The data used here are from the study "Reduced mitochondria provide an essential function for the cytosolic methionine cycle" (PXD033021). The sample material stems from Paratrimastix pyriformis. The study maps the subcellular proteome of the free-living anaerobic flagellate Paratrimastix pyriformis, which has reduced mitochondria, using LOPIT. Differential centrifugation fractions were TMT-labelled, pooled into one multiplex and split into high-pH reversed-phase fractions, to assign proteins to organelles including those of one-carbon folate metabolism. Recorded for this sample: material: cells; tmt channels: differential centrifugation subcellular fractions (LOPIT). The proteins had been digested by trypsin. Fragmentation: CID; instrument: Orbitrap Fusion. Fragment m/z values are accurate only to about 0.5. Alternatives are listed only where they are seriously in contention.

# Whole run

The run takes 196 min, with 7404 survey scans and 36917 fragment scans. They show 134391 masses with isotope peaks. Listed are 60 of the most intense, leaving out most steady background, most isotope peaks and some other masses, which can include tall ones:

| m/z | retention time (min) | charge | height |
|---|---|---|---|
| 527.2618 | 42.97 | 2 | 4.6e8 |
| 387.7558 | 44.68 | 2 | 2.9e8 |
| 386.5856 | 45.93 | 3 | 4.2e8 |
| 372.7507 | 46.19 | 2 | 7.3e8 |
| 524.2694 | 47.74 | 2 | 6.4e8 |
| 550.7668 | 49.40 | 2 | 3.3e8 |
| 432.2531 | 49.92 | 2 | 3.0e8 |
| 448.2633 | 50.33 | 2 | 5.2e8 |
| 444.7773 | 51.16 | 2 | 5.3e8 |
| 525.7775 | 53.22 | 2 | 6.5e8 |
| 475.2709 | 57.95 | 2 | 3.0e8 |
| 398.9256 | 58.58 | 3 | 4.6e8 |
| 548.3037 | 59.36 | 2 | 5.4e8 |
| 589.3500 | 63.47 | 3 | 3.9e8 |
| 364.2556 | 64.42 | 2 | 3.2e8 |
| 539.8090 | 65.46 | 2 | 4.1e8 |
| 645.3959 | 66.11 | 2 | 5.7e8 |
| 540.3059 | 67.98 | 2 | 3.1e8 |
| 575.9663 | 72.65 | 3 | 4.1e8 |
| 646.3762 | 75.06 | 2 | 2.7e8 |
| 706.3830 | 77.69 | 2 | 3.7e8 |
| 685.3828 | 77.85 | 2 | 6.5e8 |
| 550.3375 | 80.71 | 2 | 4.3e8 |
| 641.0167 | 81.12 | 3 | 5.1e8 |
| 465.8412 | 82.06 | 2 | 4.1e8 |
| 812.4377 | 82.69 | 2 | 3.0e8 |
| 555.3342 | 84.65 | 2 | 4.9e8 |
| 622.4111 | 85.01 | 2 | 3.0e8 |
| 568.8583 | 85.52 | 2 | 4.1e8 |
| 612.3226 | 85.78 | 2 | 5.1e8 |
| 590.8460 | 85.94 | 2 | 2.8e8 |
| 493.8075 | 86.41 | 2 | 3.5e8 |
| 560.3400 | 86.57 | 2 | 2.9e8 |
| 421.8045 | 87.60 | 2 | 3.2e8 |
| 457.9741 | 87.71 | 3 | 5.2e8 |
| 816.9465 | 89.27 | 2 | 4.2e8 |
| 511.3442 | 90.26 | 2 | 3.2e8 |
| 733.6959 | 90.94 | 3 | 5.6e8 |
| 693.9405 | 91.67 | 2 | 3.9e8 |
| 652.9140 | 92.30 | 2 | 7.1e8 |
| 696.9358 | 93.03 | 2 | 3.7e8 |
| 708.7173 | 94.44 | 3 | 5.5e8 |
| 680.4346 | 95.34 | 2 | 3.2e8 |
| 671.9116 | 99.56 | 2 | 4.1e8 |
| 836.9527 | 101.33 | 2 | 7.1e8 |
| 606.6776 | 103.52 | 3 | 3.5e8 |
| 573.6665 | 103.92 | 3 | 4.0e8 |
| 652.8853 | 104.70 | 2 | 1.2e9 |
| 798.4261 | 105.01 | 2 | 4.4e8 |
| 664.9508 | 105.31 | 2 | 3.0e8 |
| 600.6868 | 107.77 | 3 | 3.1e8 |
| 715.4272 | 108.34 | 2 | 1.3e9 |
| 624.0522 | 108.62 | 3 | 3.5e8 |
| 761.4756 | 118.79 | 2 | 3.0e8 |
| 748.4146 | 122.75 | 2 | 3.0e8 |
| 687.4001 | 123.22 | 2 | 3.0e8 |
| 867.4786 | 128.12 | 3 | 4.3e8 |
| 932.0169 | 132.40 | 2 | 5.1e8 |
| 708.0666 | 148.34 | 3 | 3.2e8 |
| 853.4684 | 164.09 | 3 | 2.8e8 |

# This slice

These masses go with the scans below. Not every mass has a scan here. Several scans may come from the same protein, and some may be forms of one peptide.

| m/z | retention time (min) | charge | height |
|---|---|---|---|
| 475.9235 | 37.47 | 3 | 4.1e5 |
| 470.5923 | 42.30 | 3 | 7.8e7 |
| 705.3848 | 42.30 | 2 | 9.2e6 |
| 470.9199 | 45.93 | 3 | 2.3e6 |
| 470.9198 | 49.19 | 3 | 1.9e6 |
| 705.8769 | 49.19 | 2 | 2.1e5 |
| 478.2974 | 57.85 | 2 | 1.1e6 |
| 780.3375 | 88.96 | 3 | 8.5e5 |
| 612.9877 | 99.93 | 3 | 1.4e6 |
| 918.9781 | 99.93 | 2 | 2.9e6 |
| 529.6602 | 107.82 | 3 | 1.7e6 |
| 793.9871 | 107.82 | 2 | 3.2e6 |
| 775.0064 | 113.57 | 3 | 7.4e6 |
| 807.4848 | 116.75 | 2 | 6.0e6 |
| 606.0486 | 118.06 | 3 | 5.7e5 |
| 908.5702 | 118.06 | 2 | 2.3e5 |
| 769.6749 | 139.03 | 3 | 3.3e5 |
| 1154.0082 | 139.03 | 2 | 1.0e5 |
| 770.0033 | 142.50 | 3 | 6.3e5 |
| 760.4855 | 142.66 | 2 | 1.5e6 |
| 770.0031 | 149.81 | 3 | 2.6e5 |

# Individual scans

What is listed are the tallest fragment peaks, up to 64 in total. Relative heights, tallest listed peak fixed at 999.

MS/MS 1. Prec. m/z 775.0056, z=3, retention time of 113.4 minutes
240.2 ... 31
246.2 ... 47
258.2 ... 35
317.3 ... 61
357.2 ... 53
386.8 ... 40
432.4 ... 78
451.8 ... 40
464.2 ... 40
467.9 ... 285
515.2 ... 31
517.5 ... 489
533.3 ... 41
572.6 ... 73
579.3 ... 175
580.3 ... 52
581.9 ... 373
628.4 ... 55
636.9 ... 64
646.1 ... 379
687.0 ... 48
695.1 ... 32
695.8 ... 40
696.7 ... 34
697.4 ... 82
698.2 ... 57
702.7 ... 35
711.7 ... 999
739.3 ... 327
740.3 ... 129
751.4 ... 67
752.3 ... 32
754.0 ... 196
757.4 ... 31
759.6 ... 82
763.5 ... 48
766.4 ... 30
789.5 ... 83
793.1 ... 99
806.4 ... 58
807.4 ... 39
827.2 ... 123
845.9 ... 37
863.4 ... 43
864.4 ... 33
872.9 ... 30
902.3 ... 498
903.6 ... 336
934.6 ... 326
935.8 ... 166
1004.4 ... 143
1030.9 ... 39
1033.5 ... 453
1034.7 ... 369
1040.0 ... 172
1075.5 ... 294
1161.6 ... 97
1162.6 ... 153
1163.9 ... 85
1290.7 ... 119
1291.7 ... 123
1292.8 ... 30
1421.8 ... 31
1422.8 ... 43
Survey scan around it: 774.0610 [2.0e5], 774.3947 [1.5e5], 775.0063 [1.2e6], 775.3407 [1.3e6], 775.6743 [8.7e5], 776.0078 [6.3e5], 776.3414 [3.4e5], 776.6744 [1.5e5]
Match: (+229.16)-DTSLC(+57.02)GAVEQMYC(+57.02)DM(+15.99)AAR (prob. 0.99)
From: 60S ribosomal protein L18a (PAPYR_6973, A0ABQ8UL49)
Assignments: y2 246.2; y7++ 451.8; y4 464.2; b7++ 467.9; b3-H2O 515.2; y8++ or b8++ 517.5; b3 533.3; y5 579.3; y5 M+1 580.3; b4-H2O 628.4; b10++ or y10++ 646.1; b11++ 711.7; y6 739.3; y6 M+1 740.3; y13++ 759.6; b12++ 793.1; b5 806.4; b6 863.4; b13++ 872.9; y7 902.3; b7 934.6; y8 or b8 1033.5; y9 1161.6; b9 1162.6; b10 or y10 1290.7; b11 1421.8

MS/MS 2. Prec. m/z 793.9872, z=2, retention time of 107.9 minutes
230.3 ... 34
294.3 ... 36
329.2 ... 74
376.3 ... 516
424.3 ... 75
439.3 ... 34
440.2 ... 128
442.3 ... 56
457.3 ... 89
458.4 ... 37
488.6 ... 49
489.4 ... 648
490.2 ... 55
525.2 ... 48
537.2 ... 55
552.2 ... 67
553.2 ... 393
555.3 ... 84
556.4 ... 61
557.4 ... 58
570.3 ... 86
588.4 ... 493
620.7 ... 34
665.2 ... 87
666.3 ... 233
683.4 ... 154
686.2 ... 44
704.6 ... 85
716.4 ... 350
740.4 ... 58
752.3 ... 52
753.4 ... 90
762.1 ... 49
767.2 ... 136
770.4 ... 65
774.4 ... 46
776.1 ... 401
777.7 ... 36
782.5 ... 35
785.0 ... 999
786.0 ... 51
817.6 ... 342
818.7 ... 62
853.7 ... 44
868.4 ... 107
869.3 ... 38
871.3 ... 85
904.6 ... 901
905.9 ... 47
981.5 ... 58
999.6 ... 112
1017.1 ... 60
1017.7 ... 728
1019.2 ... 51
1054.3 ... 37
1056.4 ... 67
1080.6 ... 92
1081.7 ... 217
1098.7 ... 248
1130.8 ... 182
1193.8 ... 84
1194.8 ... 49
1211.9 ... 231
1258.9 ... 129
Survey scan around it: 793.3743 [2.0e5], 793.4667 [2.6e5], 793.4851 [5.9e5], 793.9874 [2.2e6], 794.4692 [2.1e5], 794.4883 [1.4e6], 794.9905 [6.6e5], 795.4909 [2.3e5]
Match: QSIQILSTQVLK(+229.16) (prob. 0.99)
From: 60S ribosomal protein L18a (PAPYR_6973, A0ABQ8UL49)
Assignments: b3 329.2; y1 376.3; b4-H2O 439.3; b4-NH3 440.2; b4 457.3; b4 M+1 458.4; y2 489.4; y2 M+1 490.2; b5 570.3; y3 588.4; b6-NH3 666.3; b6 683.4; y4 716.4; b7-NH3 753.4; b7 770.4; precursor-H2O++ 785.0; y5 817.6; y5 M+1 818.7; b8-H2O 853.7; y6 904.6; b9-H2O 981.5; b9 999.6; y7 1017.7; b10-H2O 1080.6; b10-NH3 1081.7; b10 1098.7; y8 1130.8; b11-H2O 1193.8; b11 1211.9; y9 1258.9

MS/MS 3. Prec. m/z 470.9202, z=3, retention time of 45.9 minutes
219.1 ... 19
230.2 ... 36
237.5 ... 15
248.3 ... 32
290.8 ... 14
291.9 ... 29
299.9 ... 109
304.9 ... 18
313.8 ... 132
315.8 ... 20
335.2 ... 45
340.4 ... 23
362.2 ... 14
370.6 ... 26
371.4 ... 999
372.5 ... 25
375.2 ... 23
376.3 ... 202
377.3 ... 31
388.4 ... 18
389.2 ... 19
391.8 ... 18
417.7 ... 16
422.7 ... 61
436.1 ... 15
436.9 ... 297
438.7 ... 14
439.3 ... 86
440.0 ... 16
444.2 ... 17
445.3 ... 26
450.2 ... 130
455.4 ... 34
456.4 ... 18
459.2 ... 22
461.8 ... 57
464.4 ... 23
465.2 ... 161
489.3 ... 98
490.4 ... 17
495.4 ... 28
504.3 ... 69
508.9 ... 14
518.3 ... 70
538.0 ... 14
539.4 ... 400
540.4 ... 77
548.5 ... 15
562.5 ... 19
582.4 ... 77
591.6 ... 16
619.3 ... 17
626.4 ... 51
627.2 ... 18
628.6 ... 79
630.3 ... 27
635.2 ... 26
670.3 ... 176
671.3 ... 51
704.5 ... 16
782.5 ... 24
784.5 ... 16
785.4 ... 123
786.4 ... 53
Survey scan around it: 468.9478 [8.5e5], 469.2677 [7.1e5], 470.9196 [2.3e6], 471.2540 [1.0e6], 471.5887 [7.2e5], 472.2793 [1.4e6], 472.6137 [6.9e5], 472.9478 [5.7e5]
Match: (+229.16)-TGTHN(+0.98)MYK(+229.16) (prob. 0.98)
From: 60S ribosomal protein L18a (PAPYR_6973, A0ABQ8UL49)
Assignments: b4++ 313.8; b5++ 371.4; y1 376.3; y1 M+1 377.3; b6++ 436.9; y5++ 461.8; precursor-H2O+++ 465.2; b3 489.3; b3 M+1 490.4; b7++ 518.3; y2 539.4; y2 M+1 540.4; b4 626.4; b4 M+1 627.2; y3 670.3; y3 M+1 671.3; y4 785.4; y4 M+1 786.4

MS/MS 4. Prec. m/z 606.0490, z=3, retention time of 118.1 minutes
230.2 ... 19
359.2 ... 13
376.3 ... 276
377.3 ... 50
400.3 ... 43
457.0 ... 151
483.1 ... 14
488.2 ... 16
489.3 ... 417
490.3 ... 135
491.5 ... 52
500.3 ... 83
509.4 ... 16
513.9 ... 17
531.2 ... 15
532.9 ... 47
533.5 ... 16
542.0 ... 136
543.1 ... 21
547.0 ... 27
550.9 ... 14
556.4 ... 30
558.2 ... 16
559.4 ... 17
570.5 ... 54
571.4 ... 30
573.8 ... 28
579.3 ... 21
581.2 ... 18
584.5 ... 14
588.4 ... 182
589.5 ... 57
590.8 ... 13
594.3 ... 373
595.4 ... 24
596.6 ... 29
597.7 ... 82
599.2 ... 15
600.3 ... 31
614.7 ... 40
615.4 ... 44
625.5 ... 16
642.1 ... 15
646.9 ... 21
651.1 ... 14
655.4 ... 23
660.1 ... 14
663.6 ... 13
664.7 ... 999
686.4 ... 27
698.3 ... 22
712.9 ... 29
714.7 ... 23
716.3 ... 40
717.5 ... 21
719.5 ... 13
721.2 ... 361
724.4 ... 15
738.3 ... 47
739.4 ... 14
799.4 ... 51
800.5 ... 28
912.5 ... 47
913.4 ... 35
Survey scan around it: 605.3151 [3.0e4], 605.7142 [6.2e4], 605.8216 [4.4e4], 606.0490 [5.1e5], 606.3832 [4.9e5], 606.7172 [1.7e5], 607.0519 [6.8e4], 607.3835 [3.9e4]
Relative to scan 2, this peptide measures about 229.17 Da heavier. Shared peaks include scan 2's y1, y2, y3 and y4. Moved by the same mass: scan 2's b5 to 799.4, b6 to 912.5.
Match: (+229.16)-QSIQILSTQVLK(+229.16) (prob. 0.99)
From: 60S ribosomal protein L18a (PAPYR_6973, A0ABQ8UL49)
Assignments: y1 376.3; y1 M+1 377.3; b6++ 457.0; y2 489.3; y2 M+1 490.3; b7++ or y7-H2O++ 500.3; b8-H2O++ 542.0; y3 588.4; y3 M+1 589.5; b9++ 614.7; b10++ 664.7; y4 716.3; y4 M+1 717.5; b11++ 721.2; b5 799.4; b6 912.5; b6 M+1 913.4

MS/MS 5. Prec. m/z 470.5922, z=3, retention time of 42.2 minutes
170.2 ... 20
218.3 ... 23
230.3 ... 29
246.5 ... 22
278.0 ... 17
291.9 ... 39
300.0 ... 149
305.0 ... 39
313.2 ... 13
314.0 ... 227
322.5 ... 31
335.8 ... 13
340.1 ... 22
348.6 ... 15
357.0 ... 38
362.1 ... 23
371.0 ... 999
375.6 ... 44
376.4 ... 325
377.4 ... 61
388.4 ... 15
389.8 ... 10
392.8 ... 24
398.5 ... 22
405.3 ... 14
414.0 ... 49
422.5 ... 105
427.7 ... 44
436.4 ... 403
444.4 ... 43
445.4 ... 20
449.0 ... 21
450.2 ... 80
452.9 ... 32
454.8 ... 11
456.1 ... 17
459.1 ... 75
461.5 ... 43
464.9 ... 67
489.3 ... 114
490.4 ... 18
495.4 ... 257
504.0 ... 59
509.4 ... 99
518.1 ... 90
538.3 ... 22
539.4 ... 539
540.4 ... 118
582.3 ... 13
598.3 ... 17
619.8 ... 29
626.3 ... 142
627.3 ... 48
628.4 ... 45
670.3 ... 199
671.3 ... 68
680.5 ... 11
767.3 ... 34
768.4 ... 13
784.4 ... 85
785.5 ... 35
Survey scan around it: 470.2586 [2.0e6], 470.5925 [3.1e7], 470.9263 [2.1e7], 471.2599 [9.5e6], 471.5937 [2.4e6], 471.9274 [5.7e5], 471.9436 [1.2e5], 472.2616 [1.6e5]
Compared with scan 3, this peptide measures about 0.98 Da lighter. Shared peaks include scan 3's b4, b4++, b5++, b6++, b7++, y1, y2 and y3.
Match: (+229.16)-TGTHNMYK(+229.16) (prob. 0.99)
From: 60S ribosomal protein L18a (PAPYR_6973, A0ABQ8UL49)
Assignments: b4++ 314.0; b5++ 371.0; y1 376.4; y1 M+1 377.4; y4++ 392.8; b6++ 436.4; b3 489.3; b3 M+1 490.4; b7++ 518.1; y2 539.4; b4 626.3; b4 M+1 627.3; y3 670.3; y3 M+1 671.3; y4 784.4; y4 M+1 785.5

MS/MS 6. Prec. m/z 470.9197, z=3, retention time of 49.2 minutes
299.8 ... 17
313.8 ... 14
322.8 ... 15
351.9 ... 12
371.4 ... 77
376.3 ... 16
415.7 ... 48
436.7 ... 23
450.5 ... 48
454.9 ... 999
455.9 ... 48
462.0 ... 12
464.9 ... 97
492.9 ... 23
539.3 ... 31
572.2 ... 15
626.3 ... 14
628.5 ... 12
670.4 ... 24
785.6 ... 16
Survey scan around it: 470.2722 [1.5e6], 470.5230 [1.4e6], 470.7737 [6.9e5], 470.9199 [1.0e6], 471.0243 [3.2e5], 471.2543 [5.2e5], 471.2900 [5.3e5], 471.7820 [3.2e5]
Same precursor as scan 3, but 3 min later. The peaks in common include scan 3's b4, b5++, b6++, y2 and y3.
Match: (+229.16)-TGTHN(+0.98)MYK(+229.16) (prob. 0.99)
From: 60S ribosomal protein L18a (PAPYR_6973, A0ABQ8UL49)
Assignments: b5++ 371.4; b6++ 436.7; precursor-H2O+++ 464.9; y2 539.3; b4 626.3; y3 670.4

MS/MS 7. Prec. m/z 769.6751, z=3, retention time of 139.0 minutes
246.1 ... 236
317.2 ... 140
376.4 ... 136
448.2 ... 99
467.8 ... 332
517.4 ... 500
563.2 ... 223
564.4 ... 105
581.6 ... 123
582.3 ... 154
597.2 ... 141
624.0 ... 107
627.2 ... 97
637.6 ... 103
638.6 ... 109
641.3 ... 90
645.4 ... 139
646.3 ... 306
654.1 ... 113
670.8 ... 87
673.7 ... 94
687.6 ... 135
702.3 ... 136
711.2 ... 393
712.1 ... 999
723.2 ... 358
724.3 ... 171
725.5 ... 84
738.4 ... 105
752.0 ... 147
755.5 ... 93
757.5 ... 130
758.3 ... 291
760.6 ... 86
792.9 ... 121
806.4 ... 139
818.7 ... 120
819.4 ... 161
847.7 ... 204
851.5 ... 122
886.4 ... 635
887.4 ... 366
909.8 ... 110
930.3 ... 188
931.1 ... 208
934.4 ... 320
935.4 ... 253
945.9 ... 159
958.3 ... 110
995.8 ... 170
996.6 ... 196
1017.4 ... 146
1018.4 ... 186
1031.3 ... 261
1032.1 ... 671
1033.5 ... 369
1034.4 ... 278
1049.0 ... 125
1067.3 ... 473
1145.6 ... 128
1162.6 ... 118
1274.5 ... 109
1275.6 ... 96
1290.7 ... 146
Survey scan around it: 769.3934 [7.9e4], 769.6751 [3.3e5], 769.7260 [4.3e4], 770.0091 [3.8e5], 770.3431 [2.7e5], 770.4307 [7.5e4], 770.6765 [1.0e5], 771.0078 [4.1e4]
Relative to scan 1, this peptide measures about 15.99 Da lighter. Shared peaks include that scan's b5, b7, b7++, b9, b12++ and y2. Shifted by that mass: scan 1's y4 to 448.2, y5 to 563.2, y6 to 723.2, y7 to 886.4.
Match: (+229.16)-DTSLC(+57.02)GAVEQMYC(+57.02)DMAAR (prob. 0.99)
From: 60S ribosomal protein L18a (PAPYR_6973, A0ABQ8UL49)
Assignments: y2 246.1; y3 317.2; y4 448.2; b7++ 467.8; b8++ 517.4; y5 563.2; y10++ 637.6; b4 646.3; b11-H2O++ 702.3; b11++ 711.2; y6 723.2; y6 M+1 724.3; b12++ 792.9; b5 806.4; y7 886.4; y7 M+1 887.4; b14++ 930.3; b7 934.4; b15++ 995.8; y8 1017.4; b16++ 1031.3; b8 1033.5; b8 M+1 1034.4; b17++ 1067.3; b9 1162.6; y10 1274.5; y10 M+1 1275.6

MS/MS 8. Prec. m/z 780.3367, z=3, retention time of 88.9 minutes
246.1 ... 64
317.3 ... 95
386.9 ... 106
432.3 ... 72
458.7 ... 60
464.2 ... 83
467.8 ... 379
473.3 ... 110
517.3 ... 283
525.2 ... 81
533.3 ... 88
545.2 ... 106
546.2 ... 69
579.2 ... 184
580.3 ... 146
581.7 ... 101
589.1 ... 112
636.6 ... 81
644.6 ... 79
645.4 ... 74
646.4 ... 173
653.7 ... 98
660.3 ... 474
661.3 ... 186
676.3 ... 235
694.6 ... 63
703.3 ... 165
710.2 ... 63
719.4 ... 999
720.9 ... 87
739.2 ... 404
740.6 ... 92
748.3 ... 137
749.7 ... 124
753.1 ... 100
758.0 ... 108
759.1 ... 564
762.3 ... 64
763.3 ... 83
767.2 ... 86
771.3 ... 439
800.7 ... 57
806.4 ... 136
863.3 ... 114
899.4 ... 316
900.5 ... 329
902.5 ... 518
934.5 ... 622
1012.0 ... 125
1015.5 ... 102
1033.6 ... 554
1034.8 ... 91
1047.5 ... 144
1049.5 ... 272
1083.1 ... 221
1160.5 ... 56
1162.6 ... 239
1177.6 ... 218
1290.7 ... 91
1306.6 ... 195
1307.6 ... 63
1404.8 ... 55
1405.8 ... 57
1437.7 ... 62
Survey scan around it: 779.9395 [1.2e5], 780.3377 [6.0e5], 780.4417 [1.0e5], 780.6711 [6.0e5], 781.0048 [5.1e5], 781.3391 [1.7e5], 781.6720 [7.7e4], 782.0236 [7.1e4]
Against scan 1, the neutral mass is about 15.99 Da heavier. Recurring here: that scan's b5, b7, b7++, b9, y2, y4, y5 and y7. Shifted by that mass, divided by the ion's charge: scan 1's b11 to 1437.7, b11++ to 719.4, y9 to 1177.6.
Match: (+229.16)-DTSLC(+57.02)GAVEQM(+15.99)YC(+57.02)DM(+15.99)AAR (prob. 0.99)
From: 60S ribosomal protein L18a (PAPYR_6973, A0ABQ8UL49)
Assignments: y2 246.1; y3 317.3; b6++ 432.3; y4 464.2; b7++ 467.8; b3 533.3; y5 579.2; b9++ 581.7; y10++ 653.7; y11-H2O++ 694.6; y11++ 703.3; b11++ 719.4; y6 or y12++ 739.2; b5 806.4; y7 902.5; b7 934.5; b15++ 1012.0; b8-H2O 1015.5; b8 1033.6; b8 M+1 1034.8; b16++ 1047.5; y8 1049.5; b17++ 1083.1; y9-NH3 1160.5; b9 1162.6; y9 1177.6; b10 1290.7; y10 1306.6; y10 M+1 1307.6; b11 1437.7

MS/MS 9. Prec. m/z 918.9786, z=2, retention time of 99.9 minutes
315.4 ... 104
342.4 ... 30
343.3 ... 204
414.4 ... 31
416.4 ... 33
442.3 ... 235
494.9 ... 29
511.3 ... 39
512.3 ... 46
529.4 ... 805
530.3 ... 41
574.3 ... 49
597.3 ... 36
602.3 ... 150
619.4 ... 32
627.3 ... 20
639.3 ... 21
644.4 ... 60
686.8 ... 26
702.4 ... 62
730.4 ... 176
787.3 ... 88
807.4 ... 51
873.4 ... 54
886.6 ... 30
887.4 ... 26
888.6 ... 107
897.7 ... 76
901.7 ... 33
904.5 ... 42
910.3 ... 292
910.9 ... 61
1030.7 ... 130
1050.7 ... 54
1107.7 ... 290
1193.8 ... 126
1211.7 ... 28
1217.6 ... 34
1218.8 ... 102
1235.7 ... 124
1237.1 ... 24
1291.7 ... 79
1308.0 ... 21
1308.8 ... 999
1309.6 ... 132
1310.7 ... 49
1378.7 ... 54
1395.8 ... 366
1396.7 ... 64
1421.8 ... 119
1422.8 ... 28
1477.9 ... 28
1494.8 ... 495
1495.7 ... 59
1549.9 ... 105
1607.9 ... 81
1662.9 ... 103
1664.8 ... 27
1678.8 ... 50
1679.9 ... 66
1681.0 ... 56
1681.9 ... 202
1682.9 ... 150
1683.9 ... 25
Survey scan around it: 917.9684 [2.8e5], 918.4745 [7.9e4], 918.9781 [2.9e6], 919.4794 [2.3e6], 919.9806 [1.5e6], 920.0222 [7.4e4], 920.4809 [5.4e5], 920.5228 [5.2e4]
Match: (+229.16)-IVC(+57.02)QGENYDLQLR (prob. 0.99)
From: RNA polymerase (PAPYR_3626, A0ABQ8UP68)
Assignments: a1 315.4; b1 343.3; a2 414.4; y3 416.4; b2 442.3; y4 529.4; y4 M+1 530.3; b3 602.3; y5 644.4; a4 702.4; b4 730.4; b5 787.3; y6 807.4; a6 888.6; y7-NH3 904.5; precursor-H2O++ 910.3; b7 1030.7; y8 1050.7; y9 1107.7; b8 1193.8; y10-H2O 1217.6; y10-NH3 1218.8; y10 1235.7; b9-NH3 1291.7; b9 1308.8; b9 M+1 1309.6; y11-NH3 1378.7; y11 1395.8; y11 M+1 1396.7; b10 1421.8; b10 M+1 1422.8; y12 1494.8; y12 M+1 1495.7; b11 1549.9; b12 1662.9

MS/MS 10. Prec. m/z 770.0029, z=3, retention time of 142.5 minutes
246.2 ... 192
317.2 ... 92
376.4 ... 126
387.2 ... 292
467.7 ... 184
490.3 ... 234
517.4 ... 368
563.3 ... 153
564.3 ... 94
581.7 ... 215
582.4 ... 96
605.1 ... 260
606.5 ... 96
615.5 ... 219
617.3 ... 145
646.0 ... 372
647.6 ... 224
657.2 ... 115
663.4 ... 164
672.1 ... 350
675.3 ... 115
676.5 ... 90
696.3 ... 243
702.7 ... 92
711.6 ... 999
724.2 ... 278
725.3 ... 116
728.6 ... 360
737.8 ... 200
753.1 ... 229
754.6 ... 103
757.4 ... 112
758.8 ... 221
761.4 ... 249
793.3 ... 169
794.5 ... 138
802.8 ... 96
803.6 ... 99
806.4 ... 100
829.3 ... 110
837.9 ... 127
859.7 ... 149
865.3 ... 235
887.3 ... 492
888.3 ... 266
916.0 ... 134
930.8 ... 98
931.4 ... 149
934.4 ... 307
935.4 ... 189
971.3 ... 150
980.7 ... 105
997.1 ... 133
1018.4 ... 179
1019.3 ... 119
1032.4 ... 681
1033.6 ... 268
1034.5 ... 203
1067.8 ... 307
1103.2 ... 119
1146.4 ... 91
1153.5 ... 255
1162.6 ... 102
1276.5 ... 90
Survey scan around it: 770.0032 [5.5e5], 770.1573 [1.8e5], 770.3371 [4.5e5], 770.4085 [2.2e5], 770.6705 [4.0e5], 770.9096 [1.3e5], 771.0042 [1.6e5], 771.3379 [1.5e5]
Match: none found

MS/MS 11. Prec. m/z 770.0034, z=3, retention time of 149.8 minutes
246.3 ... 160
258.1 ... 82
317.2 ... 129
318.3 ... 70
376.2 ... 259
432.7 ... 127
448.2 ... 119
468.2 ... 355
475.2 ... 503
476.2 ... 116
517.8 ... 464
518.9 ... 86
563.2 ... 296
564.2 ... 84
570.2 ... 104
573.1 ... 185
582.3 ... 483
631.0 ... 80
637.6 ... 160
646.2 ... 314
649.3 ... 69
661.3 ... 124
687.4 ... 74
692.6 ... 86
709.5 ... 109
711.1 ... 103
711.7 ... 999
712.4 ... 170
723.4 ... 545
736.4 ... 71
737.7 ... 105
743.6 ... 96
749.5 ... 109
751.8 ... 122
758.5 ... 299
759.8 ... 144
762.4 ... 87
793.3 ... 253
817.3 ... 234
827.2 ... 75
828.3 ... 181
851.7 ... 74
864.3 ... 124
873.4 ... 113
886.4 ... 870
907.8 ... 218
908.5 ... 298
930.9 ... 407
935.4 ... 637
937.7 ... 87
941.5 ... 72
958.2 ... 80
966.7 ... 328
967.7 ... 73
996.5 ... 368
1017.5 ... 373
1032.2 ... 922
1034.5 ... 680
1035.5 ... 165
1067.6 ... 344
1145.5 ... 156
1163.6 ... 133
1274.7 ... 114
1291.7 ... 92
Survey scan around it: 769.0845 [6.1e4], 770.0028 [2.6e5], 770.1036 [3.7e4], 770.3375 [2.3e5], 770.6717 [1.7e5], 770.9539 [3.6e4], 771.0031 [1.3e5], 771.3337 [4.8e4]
Match: no confident match

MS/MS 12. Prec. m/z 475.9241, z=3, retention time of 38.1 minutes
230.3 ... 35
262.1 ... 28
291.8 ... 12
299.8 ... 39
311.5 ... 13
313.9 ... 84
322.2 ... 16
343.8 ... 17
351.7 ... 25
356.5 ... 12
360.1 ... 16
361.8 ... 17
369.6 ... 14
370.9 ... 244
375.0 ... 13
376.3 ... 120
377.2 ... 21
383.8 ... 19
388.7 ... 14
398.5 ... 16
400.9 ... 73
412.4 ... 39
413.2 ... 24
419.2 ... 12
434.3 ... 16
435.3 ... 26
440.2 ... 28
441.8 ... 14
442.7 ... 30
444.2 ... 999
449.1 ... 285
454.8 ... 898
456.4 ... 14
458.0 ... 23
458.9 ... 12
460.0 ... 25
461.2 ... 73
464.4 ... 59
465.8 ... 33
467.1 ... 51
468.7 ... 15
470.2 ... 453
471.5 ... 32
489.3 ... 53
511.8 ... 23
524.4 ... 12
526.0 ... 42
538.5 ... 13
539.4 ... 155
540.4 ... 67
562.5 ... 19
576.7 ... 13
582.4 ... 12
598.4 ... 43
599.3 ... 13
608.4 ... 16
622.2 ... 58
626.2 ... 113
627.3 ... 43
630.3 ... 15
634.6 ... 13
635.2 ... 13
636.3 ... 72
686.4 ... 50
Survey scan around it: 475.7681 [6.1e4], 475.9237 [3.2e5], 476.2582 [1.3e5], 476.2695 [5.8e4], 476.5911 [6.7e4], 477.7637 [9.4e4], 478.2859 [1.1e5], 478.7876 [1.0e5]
Against scan 5, this peptide measures about 16.00 Da heavier. The peaks in common include scan 5's b3, b4, b4++, b5++, y1 and y2. Moved by the same mass, divided by the ion's charge: that scan's b6++ to 444.2, y3 to 686.4, y4++ to 400.9.
Match: (+229.16)-TGTHNM(+15.99)YK(+229.16) (prob. 0.99)
From: 60S ribosomal protein L18a (PAPYR_6973, A0ABQ8UL49)
Assignments: b4++ 313.9; b5++ 370.9; y1 376.3; y1 M+1 377.2; y4++ 400.9; b6++ 444.2; precursor-H2O+++ 470.2; b3 489.3; y2 539.4; y2 M+1 540.4; b4 626.2; b4 M+1 627.3; y3 686.4

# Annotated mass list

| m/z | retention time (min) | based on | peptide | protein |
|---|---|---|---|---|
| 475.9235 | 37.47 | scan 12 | (+229.16)-TGTHNM(+15.99)YK(+229.16) | 60S ribosomal protein L18a (A0ABQ8UL49) |
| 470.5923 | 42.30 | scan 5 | (+229.16)-TGTHNMYK(+229.16) | 60S ribosomal protein L18a (A0ABQ8UL49) |
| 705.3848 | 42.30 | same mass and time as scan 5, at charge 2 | (+229.16)-TGTHNMYK(+229.16) | 60S ribosomal protein L18a (A0ABQ8UL49) |
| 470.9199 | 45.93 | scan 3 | (+229.16)-TGTHN(+0.98)MYK(+229.16) | 60S ribosomal protein L18a (A0ABQ8UL49) |
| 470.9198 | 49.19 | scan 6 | (+229.16)-TGTHN(+0.98)MYK(+229.16) | 60S ribosomal protein L18a (A0ABQ8UL49) |
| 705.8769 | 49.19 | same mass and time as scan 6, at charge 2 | (+229.16)-TGTHN(+0.98)MYK(+229.16) | 60S ribosomal protein L18a (A0ABQ8UL49) |
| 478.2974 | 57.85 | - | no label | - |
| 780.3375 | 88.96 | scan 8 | (+229.16)-DTSLC(+57.02)GAVEQM(+15.99)YC(+57.02)DM(+15.99)AAR | 60S ribosomal protein L18a (A0ABQ8UL49) |
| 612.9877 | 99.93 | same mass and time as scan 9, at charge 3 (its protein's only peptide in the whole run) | (+229.16)-IVC(+57.02)QGENYDLQLR | RNA polymerase (A0ABQ8UP68) (rests on one peptide) |
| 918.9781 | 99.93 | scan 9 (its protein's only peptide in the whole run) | (+229.16)-IVC(+57.02)QGENYDLQLR | RNA polymerase (A0ABQ8UP68) (rests on one peptide) |
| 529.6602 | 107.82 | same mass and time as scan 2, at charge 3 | QSIQILSTQVLK(+229.16) | 60S ribosomal protein L18a (A0ABQ8UL49) |
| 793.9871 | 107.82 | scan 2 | QSIQILSTQVLK(+229.16) | 60S ribosomal protein L18a (A0ABQ8UL49) |
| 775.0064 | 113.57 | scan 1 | (+229.16)-DTSLC(+57.02)GAVEQMYC(+57.02)DM(+15.99)AAR | 60S ribosomal protein L18a (A0ABQ8UL49) |
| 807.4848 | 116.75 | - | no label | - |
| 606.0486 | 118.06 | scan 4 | (+229.16)-QSIQILSTQVLK(+229.16) | 60S ribosomal protein L18a (A0ABQ8UL49) |
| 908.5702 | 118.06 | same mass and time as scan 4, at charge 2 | (+229.16)-QSIQILSTQVLK(+229.16) | 60S ribosomal protein L18a (A0ABQ8UL49) |
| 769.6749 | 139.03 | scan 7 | (+229.16)-DTSLC(+57.02)GAVEQMYC(+57.02)DMAAR | 60S ribosomal protein L18a (A0ABQ8UL49) |
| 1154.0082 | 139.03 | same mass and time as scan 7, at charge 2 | (+229.16)-DTSLC(+57.02)GAVEQMYC(+57.02)DMAAR | 60S ribosomal protein L18a (A0ABQ8UL49) |
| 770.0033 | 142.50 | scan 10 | no label | - |
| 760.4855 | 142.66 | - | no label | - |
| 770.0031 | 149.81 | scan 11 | no label | - |

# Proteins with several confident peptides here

- Scans 1, 2, 3, 4, 5, 6, 7, 8 and 12: 3 peptides of 60S ribosomal protein L18a (PAPYR_6973, A0ABQ8UL49). These scans cover residues 83-90, 94-111 and 117-128 of its 174 residues.